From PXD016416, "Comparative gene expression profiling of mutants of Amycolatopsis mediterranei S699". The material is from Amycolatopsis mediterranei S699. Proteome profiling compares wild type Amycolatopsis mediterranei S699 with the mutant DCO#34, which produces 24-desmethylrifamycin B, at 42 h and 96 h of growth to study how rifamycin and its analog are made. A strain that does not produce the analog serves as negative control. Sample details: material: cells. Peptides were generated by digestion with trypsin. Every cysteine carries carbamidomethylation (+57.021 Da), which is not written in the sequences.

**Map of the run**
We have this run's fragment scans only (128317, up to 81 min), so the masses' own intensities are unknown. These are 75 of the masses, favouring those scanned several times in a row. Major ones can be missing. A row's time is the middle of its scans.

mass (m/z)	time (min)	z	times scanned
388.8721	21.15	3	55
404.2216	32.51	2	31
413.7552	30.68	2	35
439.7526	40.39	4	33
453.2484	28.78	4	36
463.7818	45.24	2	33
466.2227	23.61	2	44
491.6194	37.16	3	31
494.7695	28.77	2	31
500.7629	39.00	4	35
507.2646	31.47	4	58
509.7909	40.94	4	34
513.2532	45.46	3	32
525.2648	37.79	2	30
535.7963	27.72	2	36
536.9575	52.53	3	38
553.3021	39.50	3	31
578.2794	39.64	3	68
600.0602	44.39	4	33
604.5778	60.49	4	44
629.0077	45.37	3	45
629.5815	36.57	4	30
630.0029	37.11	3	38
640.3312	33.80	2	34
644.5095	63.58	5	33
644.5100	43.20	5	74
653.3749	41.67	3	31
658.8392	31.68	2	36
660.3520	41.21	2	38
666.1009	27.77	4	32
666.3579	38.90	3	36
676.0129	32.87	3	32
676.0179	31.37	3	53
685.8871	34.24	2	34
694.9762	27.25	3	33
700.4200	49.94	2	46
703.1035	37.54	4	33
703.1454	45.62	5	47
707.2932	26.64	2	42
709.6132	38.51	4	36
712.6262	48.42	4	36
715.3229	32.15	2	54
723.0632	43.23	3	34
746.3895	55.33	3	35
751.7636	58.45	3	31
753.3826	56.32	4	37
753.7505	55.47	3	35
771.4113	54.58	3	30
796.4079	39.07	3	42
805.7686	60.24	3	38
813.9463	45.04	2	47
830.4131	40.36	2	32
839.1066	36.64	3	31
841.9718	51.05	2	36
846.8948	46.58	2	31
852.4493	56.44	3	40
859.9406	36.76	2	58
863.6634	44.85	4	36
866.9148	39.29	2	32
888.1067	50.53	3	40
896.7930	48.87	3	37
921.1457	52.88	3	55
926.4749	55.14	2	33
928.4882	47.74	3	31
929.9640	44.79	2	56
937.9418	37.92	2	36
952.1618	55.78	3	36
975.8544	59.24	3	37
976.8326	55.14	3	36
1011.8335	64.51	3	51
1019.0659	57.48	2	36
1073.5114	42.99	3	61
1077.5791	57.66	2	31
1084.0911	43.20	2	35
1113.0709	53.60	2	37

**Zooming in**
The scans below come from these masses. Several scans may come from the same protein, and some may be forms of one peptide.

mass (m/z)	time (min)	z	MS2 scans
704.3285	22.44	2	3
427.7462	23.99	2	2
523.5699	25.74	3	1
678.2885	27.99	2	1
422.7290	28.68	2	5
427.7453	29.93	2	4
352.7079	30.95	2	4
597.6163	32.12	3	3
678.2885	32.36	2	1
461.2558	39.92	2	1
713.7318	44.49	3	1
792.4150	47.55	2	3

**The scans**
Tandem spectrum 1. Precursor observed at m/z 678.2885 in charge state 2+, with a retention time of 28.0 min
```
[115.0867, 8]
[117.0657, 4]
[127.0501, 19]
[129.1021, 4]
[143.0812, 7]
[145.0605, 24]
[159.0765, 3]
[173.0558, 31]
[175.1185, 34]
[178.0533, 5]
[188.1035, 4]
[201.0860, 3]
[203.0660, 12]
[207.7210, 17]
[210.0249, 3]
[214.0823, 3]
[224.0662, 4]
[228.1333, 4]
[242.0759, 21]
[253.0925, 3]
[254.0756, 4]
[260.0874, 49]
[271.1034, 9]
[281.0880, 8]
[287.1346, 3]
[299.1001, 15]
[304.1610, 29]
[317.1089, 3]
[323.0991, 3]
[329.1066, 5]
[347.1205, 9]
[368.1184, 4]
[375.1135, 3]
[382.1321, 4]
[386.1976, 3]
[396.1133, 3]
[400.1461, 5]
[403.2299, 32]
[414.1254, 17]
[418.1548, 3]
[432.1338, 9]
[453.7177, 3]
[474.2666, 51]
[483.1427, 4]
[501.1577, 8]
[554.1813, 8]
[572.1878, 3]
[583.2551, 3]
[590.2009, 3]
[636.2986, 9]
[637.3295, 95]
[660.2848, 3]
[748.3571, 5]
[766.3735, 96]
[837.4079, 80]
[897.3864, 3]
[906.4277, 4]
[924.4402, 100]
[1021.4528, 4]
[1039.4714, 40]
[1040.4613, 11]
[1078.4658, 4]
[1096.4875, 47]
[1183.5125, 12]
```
Peak labels: y1 +R at 175.1185 | y2 +E at 304.1610 | y3 +V at 403.2299 | y4 +A at 474.2666 | y5 +Y at 637.3295 | y6 +E at 766.3735 | y7 +A at 837.4079 | y8 +S at 924.4402 | y9 +D at 1039.4714 | y10 +G at 1096.4875 | y11 +S at 1183.5125 | b2 +GD at 173.0558 | b3 +S at 260.0874 | b4 +G at 317.1089 | b5 +D at 432.1338 | b7 +SA at 590.2009 | y2-NH3 at 287.1346 | y6-H2O at 748.3571 | y8-H2O at 906.4277 | y8-H2O^2 at 453.7177 | y9-H2O at 1021.4528 | y11-H2O^2 at 583.2551 | b3-H2O at 242.0759 | b4-H2O at 299.1001 | b5-H2O at 414.1254 | b6-H2O at 501.1577 | b7-H2O at 572.1878 | a2 at 145.0605 | internal SA at 159.0765 | internal AE at 201.0860 | internal DS at 203.0660 | internal SGDS at 347.1205 | internal DSGD at 375.1135
First choice: GDSGDSAEYAVER
Match confidence: very high
Protein: Alpha/beta hydrolase (RAM_08885, A0A9R0NTE4)

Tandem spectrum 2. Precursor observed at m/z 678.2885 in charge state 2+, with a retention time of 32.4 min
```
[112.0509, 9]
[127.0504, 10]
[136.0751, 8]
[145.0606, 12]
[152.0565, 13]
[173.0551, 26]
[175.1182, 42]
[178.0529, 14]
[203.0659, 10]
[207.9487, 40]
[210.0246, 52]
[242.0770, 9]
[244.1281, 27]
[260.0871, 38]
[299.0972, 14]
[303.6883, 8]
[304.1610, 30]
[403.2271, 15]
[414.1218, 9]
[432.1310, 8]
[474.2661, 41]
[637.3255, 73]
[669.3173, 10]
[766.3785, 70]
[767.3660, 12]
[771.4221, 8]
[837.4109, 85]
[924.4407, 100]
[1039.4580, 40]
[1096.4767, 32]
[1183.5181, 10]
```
The same precursor as scan 1, but 4 min later. Recurring here: that scan's y4, y5, y6, y7, y8, y9, y10 and y11.
Peak labels: y1 +R at 175.1182 | y2 +E at 304.1610 | y3 +V at 403.2271 | y4 +A at 474.2661 | y5 +Y at 637.3255 | y6 +E at 766.3785 | y7 +A at 837.4109 | y8 +S at 924.4407 | y9 +D at 1039.4580 | y10 +G at 1096.4767 | y11 +S at 1183.5181 | b2 +GD at 173.0551 | b3 +S at 260.0871 | b5 +GD at 432.1310 | b3-H2O at 242.0770 | b4-H2O at 299.0972 | b5-H2O at 414.1218 | a2 at 145.0606 | internal DS at 203.0659 | imm Y at 136.0751
First choice: GDSGDSAEYAVER
Match confidence: very high
Protein: Alpha/beta hydrolase (RAM_08885, A0A9R0NTE4)

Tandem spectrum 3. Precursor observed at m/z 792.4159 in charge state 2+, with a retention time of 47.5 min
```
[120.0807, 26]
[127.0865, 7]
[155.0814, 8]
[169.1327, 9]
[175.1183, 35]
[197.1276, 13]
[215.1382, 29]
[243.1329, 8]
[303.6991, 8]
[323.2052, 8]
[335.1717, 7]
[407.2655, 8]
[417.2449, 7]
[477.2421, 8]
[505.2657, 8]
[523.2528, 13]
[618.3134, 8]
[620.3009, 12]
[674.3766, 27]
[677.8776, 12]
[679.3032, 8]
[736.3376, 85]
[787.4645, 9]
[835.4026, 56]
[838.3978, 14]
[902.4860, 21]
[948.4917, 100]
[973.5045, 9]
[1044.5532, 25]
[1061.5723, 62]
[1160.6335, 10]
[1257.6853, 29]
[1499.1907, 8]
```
Peak labels: y1 +R at 175.1183 | y6 at 679.3032 | y7 +G at 736.3376 | y8 +V at 835.4026 | y9 +L at 948.4917 | y10 +I at 1061.5723 | y11 +V at 1160.6335 | y12 +P at 1257.6853 | y13^2 +P at 677.8776 | b6 at 523.2528 | y10-NH3 at 1044.5532 | b7-H2O at 618.3134 | internal GP-CO at 127.0865 | internal GP at 155.0814 | internal PV-CO at 169.1327 | internal PV at 197.1276 | internal PPVI at 407.2655 | imm F at 120.0807
First choice: GDGPPVILVGGAFNDR
Match confidence: very high
Protein: Alpha/beta hydrolase (RAM_08885, A0A9R0NTE4)

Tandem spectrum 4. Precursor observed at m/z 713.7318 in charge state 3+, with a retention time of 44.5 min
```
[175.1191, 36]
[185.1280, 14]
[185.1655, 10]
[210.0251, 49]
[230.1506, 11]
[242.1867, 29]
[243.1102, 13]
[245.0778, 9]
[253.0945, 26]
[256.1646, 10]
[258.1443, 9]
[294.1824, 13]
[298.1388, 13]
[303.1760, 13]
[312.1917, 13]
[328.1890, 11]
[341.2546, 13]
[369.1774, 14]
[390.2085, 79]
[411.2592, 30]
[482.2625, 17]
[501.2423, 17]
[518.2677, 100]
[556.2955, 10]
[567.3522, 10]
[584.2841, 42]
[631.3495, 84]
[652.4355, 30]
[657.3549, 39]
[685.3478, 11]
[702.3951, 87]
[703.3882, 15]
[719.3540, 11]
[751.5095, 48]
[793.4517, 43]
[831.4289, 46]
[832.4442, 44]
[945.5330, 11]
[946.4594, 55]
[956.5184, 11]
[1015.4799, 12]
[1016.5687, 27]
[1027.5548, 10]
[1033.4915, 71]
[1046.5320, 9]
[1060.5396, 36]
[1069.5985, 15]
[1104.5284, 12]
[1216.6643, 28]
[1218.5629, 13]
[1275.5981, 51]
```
Peak labels: y1 +R at 175.1191 | y3 +GA at 303.1760 | y4 +S at 390.2085 | y5 +Q at 518.2677 | y6 +L at 631.3495 | y7 +A at 702.3951 | y8 +E at 831.4289 | y9 +D at 946.4594 | y10 +S at 1033.4915 | y11 +A at 1104.5284 | y13 +GG at 1218.5629 | y14 +G at 1275.5981 | b2 +IK at 242.1867 | b3 +V at 341.2546 | b6 +PTL at 652.4355 | b7 +V at 751.5095 | y5-NH3 at 501.2423 | y10-H2O at 1015.4799 | internal AL at 185.1280 | internal GGGA at 243.1102 | internal DE at 245.0778 | internal PTL-H2O at 294.1824 | internal PTL at 312.1917 | internal VPTL at 411.2592
First choice: IKVPTLVIGGGASDEALQSGAR
Match confidence: very high
Protein: Alpha/beta hydrolase (RAM_08885, A0A9R0NTE4)

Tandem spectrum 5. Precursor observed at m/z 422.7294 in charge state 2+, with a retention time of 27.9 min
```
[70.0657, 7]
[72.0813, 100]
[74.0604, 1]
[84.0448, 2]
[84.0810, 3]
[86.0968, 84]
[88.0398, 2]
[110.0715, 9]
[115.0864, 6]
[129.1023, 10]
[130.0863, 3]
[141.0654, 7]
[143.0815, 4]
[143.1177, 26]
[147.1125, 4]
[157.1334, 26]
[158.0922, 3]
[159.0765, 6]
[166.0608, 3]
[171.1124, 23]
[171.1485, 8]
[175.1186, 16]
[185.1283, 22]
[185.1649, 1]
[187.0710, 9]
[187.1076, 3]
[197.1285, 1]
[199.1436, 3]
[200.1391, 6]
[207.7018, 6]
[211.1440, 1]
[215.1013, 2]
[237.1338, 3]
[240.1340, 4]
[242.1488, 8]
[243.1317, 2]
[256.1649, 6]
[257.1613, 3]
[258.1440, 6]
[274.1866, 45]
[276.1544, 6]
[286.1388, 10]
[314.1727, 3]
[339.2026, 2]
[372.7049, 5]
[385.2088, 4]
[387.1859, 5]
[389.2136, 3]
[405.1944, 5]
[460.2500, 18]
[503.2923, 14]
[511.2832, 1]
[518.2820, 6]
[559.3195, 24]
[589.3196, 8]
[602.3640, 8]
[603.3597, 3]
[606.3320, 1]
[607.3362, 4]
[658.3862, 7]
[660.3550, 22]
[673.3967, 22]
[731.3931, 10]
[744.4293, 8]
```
Peak labels: y1 +R at 175.1186 | y2 +V at 274.1866 | y3 +D at 389.2136 | y4 +A at 460.2500 | y5 +V at 559.3195 | y6 +V at 658.3862 | b2 +AD at 187.0710 | b3 +V at 286.1388 | b4 +V at 385.2088 | y1-NH3 at 158.0922 | y2-NH3 at 257.1613 | a2 at 159.0765 | a3 at 258.1440 | internal DVV at 314.1727 | imm V at 72.0813 | imm D at 88.0398
First choice: ADVVADVR
Match confidence: very high
Protein: Alpha/beta hydrolase (RAM_08885, A0A9R0NTE4)
Likely also present: LAAALEEK (2+, m/z 422.74): y1 at 147.1125 | b2 at 185.1283 | b3 at 256.1649 | y2 at 276.1544 | y3 at 405.1944 | y4 at 518.2820 | y5 at 589.3196 | y6 at 660.3550 | y7 at 731.3931

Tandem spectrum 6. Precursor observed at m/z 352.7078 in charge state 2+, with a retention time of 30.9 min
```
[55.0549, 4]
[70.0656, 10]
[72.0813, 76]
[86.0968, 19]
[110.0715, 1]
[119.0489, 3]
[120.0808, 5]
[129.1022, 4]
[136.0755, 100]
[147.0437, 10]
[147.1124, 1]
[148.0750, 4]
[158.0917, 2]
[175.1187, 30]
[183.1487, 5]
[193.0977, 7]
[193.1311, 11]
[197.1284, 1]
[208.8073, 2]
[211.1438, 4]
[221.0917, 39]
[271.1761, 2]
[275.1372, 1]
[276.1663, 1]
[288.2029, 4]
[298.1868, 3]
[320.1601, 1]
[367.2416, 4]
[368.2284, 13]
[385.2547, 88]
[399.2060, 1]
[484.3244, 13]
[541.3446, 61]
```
Peak labels: no assignments
First choice: no reliable match

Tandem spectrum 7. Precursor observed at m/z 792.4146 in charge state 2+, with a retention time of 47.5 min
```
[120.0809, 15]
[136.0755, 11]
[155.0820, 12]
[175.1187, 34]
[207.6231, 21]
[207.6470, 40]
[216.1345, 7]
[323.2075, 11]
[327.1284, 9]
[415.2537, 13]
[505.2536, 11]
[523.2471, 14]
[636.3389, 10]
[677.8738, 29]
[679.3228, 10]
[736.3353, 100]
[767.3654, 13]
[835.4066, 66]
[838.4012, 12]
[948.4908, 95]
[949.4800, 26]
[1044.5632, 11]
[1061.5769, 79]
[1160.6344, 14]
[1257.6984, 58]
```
The same precursor as scan 3 and at about the same time. Recurring here: scan 3's y1, y7, y8, y9, y10, y11, y12 and y13^2.
Peak labels: y1 +R at 175.1187 | y6 at 679.3228 | y7 +G at 736.3353 | y8 +V at 835.4066 | y9 +L at 948.4908 | y10 +I at 1061.5769 | y11 +V at 1160.6344 | y12 +P at 1257.6984 | y13^2 +P at 677.8738 | b4 at 327.1284 | b6 +PV at 523.2471 | b7 +I at 636.3389 | y10-NH3 at 1044.5632 | internal GP at 155.0820 | imm F at 120.0809
First choice: GDGPPVILVGGAFNDR
Match confidence: very high
Protein: Alpha/beta hydrolase (RAM_08885, A0A9R0NTE4)

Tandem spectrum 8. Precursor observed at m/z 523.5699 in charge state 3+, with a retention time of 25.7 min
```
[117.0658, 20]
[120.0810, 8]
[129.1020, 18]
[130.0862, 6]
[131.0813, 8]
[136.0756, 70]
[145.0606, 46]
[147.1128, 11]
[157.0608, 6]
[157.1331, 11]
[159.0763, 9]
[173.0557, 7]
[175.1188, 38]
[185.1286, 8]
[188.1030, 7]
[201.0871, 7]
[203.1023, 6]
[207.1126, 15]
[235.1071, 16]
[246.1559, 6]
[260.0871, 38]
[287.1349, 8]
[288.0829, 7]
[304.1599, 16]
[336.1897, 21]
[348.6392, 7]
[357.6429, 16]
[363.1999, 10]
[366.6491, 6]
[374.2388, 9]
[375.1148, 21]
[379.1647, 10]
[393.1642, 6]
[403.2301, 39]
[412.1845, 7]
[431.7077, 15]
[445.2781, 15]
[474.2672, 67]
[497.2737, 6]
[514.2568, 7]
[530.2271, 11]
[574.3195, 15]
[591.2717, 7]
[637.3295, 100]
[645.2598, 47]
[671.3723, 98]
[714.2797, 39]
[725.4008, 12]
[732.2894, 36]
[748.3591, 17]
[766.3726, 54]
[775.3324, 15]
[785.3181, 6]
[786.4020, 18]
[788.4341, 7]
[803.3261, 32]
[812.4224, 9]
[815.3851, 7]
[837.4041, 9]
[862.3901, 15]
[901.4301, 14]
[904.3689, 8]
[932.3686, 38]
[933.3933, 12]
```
Relative to scan 1, the neutral mass is about 213.13 Da heavier. Recurring here: that scan's y1, y2, y3, y4, y5, y6 and y7. Moved by the same mass: that scan's b4 to 530.2271 (b6 here), b5 to 645.2598 (b7 here), b7 to 803.3261 (b9 here).
Peak labels: y1 +R at 175.1188 | y2 +E at 304.1599 | y3 +V at 403.2301 | y4 +A at 474.2672 | y5 +Y at 637.3295 | y6 +E at 766.3726 | y7 +A at 837.4041 | b6 at 530.2271 | b7 +D at 645.2598 | b8 +S at 732.2894 | b8^2 at 366.6491 | b9 +A at 803.3261 | b10 +E at 932.3686 | y2-NH3 at 287.1349 | y6-H2O at 748.3591 | b8-H2O at 714.2797 | b8-H2O^2 at 357.6429 | b9-H2O at 785.3181 | b9-H2O^2 at 393.1642 | a9 at 775.3324 | a10 at 904.3689 | internal SG-CO at 117.0658 | internal SA-CO at 131.0813 | internal SG at 145.0606 | internal SA at 159.0763 | internal GD at 173.0557 | internal AE at 201.0871 | internal YA-CO at 207.1126 | internal YA at 235.1071 | internal GDS at 260.0871 | internal DSGD at 375.1148 | imm Y at 136.0756
First choice: GRGDSGDSAEYAVER
Match confidence: very high
Protein: Alpha/beta hydrolase (RAM_08885, A0A9R0NTE4)

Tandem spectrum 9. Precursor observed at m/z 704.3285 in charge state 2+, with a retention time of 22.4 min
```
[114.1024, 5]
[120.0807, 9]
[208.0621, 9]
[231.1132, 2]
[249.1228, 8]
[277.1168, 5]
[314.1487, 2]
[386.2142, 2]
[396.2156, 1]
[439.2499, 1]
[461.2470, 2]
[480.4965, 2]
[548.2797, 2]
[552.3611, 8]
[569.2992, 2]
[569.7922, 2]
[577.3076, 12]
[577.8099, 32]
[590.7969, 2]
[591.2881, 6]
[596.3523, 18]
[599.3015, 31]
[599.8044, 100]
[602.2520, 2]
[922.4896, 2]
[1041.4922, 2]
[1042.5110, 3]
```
Peak labels: y5 at 577.3076
First choice: VAGTPEEM(+15.99)IEGMK
Match confidence: low
Alternatives: VAGTPEEMIEGM(+15.99)K - very low
The site of the modification is ambiguous.
Protein: Alpha/beta hydrolase (RAM_08885, A0A9R0NTE4), if the peptide is right

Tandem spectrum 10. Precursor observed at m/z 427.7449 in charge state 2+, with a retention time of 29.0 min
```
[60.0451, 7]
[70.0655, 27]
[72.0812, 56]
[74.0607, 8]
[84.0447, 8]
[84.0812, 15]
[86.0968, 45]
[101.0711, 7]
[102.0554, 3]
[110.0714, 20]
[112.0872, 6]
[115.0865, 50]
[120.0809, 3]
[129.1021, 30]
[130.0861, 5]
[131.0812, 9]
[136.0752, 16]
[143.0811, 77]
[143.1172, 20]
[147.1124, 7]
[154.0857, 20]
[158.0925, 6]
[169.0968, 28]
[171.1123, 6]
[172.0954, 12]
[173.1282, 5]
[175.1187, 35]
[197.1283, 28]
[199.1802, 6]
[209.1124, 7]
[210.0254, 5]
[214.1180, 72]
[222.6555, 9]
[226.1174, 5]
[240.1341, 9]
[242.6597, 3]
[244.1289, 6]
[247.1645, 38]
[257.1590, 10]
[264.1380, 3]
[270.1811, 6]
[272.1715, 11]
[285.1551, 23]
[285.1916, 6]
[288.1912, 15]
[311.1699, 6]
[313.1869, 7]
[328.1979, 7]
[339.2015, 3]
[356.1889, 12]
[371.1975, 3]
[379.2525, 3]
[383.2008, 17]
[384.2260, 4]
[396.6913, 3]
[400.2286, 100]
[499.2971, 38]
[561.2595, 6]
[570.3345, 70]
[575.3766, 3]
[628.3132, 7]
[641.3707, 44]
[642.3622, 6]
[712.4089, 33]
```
Peak labels: y1 +R at 175.1187 | y4 +PGA at 400.2286 | y5 +V at 499.2971 | y6 +A at 570.3345 | y7 +A at 641.3707 | y8 +A at 712.4089 | b2 +AA at 143.0811 | b3 +A at 214.1180 | b4 +A at 285.1551 | b5 +A at 356.1889 | y1-NH3 at 158.0925 | y4-NH3 at 383.2008 | a2 at 115.0865 | a4 at 257.1590 | a5 at 328.1979 | internal AV-CO at 143.1172 | internal AV at 171.1123 | internal VP at 197.1283 | internal PGA at 226.1174 | internal AAAV at 313.1869 | internal AAVP at 339.2015 | imm P at 70.0655 | imm V at 72.0812 | imm R-NH3 at 112.0872
First choice: AAAAAVPGAR
Match confidence: very high
Protein: Alpha/beta hydrolase (RAM_08885, A0A9R0NTE4)

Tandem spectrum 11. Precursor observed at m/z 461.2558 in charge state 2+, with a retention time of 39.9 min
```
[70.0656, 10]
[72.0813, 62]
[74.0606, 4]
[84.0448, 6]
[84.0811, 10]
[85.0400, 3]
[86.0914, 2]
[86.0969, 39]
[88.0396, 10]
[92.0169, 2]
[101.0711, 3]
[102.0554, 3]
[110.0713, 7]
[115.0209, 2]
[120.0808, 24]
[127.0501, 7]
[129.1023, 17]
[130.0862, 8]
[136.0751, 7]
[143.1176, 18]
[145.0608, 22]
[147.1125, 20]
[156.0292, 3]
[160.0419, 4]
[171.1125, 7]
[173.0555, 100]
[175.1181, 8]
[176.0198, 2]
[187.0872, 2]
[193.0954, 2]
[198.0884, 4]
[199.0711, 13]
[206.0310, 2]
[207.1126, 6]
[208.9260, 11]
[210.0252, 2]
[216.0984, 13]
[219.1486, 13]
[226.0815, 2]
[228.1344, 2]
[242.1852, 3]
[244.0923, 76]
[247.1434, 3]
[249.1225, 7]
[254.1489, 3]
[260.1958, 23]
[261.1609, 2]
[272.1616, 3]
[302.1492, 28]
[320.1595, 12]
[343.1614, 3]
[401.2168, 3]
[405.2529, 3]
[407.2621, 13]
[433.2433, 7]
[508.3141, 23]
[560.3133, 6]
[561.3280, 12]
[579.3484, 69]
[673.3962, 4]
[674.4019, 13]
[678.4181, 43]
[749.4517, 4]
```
Peak labels: y1 +K at 147.1125 | y2 +L at 260.1958 | y3 +F at 407.2621 | y4 +T at 508.3141 | y5 +A at 579.3484 | y6 +V at 678.4181 | y7 +A at 749.4517 | b2 +DG at 173.0555 | b3 +A at 244.0923 | b4 +V at 343.1614 | y1-H2O at 129.1023 | y1-NH3 at 130.0862 | y2-H2O at 242.1852 | b3-H2O at 226.0815 | a1 at 88.0396 | a2 at 145.0608 | a3 at 216.0984 | internal AV-CO at 143.1176 | internal AV at 171.1125 | internal GAV at 228.1344 | internal TF at 249.1225 | internal VAT-H2O at 254.1489 | internal FL at 261.1609 | internal VAT at 272.1616 | internal ATF-H2O at 302.1492 | internal ATF at 320.1595 | internal ATFL at 433.2433 | imm V at 72.0813 | imm T at 74.0606 | imm K-NH3 at 84.0811 | imm L/I at 86.0969 | imm F at 120.0808
First choice: DGAVATFLK
Match confidence: very high
Protein: Alpha/beta hydrolase (RAM_08885, A0A9R0NTE4)

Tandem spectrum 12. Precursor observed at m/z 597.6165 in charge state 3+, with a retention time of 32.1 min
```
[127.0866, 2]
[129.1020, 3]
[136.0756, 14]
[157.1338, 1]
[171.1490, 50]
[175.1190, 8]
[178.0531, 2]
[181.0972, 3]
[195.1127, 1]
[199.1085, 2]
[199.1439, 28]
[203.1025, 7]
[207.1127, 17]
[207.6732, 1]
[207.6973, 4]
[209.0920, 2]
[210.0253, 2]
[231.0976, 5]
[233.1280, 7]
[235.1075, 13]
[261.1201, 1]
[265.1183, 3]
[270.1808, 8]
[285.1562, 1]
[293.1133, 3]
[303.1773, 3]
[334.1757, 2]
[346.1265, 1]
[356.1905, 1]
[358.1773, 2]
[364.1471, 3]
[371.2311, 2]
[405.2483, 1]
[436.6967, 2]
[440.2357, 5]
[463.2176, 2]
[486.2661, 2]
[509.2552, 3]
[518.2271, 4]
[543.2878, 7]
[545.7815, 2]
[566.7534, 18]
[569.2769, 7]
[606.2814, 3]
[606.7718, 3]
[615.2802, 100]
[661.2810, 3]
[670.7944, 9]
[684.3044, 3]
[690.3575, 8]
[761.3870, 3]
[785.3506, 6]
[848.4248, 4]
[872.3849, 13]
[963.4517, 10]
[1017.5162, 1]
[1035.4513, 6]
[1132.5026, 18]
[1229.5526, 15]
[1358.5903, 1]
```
Peak labels: y1 +R at 175.1190 | y2 +Q at 303.1773 | y3 +H at 440.2357 | y4 +E at 569.2769 | y5 +D at 684.3044 | y6 +T at 785.3506 | y7 +S at 872.3849 | y7^2 at 436.6967 | y8 +Y at 1035.4513 | y8^2 at 518.2271 | y9 +P at 1132.5026 | y9^2 at 566.7534 | y10 +P at 1229.5526 | y10^2 at 615.2802 | y11 +E at 1358.5903 | b2 +VV at 199.1439 | b3 +A at 270.1808 | y10-NH3^2 at 606.7718 | y11-H2O^2 at 670.7944 | a2 at 171.1490 | internal PP at 195.1127 | internal AY-CO at 207.1127 | internal AY at 235.1075 | internal YE-CO at 265.1183 | internal YE at 293.1133 | internal VAY at 334.1757 | internal PPY at 358.1773 | internal AYE at 364.1471 | internal VAYE at 463.2176 | internal PPYSTD at 661.2810 | imm Y at 136.0756
First choice: VVAYEPPYSTDEHQR
Match confidence: very high
Protein: Alpha/beta hydrolase (RAM_08885, A0A9R0NTE4)
Likely also present: TEDSAFGPVDR (2+, m/z 597.28): b2 at 231.0976 | b3 at 346.1265 | y4 at 486.2661 | y5 at 543.2878 | y6 at 690.3575 | y8 at 848.4248 | y9 at 963.4517

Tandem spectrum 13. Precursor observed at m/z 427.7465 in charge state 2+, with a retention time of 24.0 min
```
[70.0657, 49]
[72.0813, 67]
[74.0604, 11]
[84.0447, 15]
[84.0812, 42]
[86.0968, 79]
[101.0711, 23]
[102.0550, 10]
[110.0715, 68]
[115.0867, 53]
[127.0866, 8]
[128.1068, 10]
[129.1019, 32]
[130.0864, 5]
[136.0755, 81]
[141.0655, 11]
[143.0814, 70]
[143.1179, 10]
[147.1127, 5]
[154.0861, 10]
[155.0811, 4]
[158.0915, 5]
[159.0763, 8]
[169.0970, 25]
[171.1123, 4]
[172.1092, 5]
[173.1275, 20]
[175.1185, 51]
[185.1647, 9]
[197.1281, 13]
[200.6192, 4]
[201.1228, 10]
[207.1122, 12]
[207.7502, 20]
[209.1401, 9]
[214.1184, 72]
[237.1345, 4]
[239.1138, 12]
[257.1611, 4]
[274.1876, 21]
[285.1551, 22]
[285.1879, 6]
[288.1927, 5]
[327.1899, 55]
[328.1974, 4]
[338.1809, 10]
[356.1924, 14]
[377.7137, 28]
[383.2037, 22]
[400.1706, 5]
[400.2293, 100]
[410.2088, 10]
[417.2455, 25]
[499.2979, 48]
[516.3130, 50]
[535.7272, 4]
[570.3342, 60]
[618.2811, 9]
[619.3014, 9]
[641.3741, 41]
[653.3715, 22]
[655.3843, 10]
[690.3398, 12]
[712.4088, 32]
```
The same precursor as scan 10, but 5 min earlier. The peaks in common include scan 10's b4, b5, y1, y4, y5, y6, y7 and y8.
Peak labels: y1 +R at 175.1185 | y4 +PGA at 400.2293 | y5 +V at 499.2979 | y6 +A at 570.3342 | y7 +A at 641.3741 | y8 +A at 712.4088 | b2 +AA at 143.0814 | b3 +A at 214.1184 | b4 +A at 285.1551 | b5 +A at 356.1924 | y1-NH3 at 158.0915 | y4-NH3 at 383.2037 | b5-H2O at 338.1809 | a2 at 115.0867 | a4 at 257.1611 | a5 at 328.1974 | internal PG-CO at 127.0866 | internal AV-CO at 143.1179 | internal PG at 155.0811 | internal AV at 171.1123 | internal VP at 197.1281 | imm P at 70.0657 | imm V at 72.0813
First choice: AAAAAVPGAR
Match confidence: very high
Protein: Alpha/beta hydrolase (RAM_08885, A0A9R0NTE4)

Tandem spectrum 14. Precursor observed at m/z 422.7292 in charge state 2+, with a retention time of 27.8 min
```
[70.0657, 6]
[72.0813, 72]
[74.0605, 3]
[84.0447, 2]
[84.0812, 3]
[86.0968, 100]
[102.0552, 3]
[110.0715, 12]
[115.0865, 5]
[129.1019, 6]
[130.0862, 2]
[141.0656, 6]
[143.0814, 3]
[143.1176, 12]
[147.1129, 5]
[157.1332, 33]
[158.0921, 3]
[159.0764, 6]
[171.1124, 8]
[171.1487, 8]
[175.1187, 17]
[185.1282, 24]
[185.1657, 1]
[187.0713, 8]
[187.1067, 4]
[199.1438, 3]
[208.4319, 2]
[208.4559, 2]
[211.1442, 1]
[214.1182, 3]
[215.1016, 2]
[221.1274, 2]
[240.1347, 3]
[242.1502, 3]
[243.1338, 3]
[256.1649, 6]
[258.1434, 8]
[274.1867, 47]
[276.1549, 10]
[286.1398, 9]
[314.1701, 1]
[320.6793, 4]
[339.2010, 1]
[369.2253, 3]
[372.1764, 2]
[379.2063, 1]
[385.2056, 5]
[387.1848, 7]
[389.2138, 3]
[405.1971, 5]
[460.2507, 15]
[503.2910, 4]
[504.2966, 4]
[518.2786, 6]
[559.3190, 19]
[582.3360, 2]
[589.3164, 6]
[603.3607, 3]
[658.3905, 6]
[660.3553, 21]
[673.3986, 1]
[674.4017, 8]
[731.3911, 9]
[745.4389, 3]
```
Same precursor as scan 5 and at about the same time. Shared peaks include that scan's b3, b4, y1, y2, y3, y4, y5 and y6.
Peak labels: y1 +R at 175.1187 | y2 +V at 274.1867 | y3 +D at 389.2138 | y4 +A at 460.2507 | y5 +V at 559.3190 | y6 +V at 658.3905 | b2 +AD at 187.0713 | b3 +V at 286.1398 | b4 +V at 385.2056 | y1-NH3 at 158.0921 | a2 at 159.0764 | a3 at 258.1434 | internal DVV at 314.1701 | imm V at 72.0813
First choice: ADVVADVR
Match confidence: very high
Protein: Alpha/beta hydrolase (RAM_08885, A0A9R0NTE4)
Likely also present: LAAALEEK (2+, m/z 422.74): y1 at 147.1129 | b2 at 185.1282 | b3 at 256.1649 | y2 at 276.1549 | y3 at 405.1971 | y4 at 518.2786 | y5 at 589.3164 | y6 at 660.3553 | y7 at 731.3911

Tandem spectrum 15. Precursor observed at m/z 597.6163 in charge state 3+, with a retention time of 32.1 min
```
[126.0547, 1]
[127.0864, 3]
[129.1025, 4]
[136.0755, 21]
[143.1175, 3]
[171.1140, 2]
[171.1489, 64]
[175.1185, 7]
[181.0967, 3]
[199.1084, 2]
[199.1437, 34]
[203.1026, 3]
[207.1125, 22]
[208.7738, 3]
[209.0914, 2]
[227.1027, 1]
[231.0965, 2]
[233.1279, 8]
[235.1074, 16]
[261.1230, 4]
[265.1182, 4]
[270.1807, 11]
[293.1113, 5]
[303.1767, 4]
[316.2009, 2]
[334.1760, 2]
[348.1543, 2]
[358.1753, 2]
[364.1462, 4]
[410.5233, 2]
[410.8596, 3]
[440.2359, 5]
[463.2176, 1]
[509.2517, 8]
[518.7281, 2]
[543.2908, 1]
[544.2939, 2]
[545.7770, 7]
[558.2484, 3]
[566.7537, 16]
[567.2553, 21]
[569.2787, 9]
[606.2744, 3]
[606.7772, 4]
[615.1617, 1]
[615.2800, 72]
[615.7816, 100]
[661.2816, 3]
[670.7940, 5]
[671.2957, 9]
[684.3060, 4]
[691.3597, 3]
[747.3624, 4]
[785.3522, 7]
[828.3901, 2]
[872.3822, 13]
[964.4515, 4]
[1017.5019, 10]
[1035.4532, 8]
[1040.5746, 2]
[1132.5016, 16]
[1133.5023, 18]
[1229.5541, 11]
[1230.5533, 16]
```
The same precursor as scan 12 and at about the same time. Recurring here: scan 12's y5, y6, y7, y8, y9, y9^2, y10 and y10^2.
Peak labels: y1 +R at 175.1185 | y2 +Q at 303.1767 | y3 +H at 440.2359 | y4 +E at 569.2787 | y5 +D at 684.3060 | y6 +T at 785.3522 | y7 +S at 872.3822 | y8 +Y at 1035.4532 | y9 +P at 1132.5016 | y9^2 at 566.7537 | y10 +P at 1229.5541 | y10^2 at 615.2800 | b2 +VV at 199.1437 | b3 +A at 270.1807 | y10-H2O^2 at 606.2744 | y11-H2O^2 at 670.7940 | a2 at 171.1489 | internal VA-CO at 143.1175 | internal VA at 171.1140 | internal EP-CO at 199.1084 | internal AY-CO at 207.1125 | internal EP-H2O at 209.0914 | internal EP at 227.1027 | internal PY-CO at 233.1279 | internal AY at 235.1074 | internal PY at 261.1230 | internal YE-CO at 265.1182 | internal YE at 293.1113 | internal VAY at 334.1760 | internal PYS at 348.1543 | internal PPY at 358.1753 | internal VAYE at 463.2176 | internal PPYSTD at 661.2816 | imm Y at 136.0755 | y9^2 iso1 at 567.2553 | y10-H2O^2 iso1 at 606.7772 | y10^2 iso1 at 615.7816 | y9 iso1 at 1133.5023 | y10 iso1 at 1230.5533
First choice: VVAYEPPYSTDEHQR
Match confidence: very high
Protein: Alpha/beta hydrolase (RAM_08885, A0A9R0NTE4)

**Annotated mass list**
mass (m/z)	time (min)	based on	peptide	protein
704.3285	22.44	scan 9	VAGTPEEM(+15.99)IEGMK (only a guess)	Alpha/beta hydrolase (A0A9R0NTE4), if the peptide is right
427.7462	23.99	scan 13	AAAAAVPGAR	Alpha/beta hydrolase (A0A9R0NTE4)
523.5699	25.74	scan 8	GRGDSGDSAEYAVER	Alpha/beta hydrolase (A0A9R0NTE4)
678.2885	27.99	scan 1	GDSGDSAEYAVER	Alpha/beta hydrolase (A0A9R0NTE4)
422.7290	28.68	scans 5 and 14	ADVVADVR	Alpha/beta hydrolase (A0A9R0NTE4)
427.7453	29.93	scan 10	AAAAAVPGAR	Alpha/beta hydrolase (A0A9R0NTE4)
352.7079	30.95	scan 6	not assigned	-
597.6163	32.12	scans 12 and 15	VVAYEPPYSTDEHQR	Alpha/beta hydrolase (A0A9R0NTE4)
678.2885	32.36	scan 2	GDSGDSAEYAVER	Alpha/beta hydrolase (A0A9R0NTE4)
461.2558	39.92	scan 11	DGAVATFLK	Alpha/beta hydrolase (A0A9R0NTE4)
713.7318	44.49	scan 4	IKVPTLVIGGGASDEALQSGAR	Alpha/beta hydrolase (A0A9R0NTE4)
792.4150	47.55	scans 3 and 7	GDGPPVILVGGAFNDR	Alpha/beta hydrolase (A0A9R0NTE4)

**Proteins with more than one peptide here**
- Scans 1, 2, 3, 4, 5, 7, 8, 10, 11, 12, 13, 14 and 15: 8 peptides of Alpha/beta hydrolase (RAM_08885, A0A9R0NTE4). These scans cover residues 17-32, 55-69, 110-132, 141-149 and 198-229 of its 265 residues. Scan 9 may belong here too.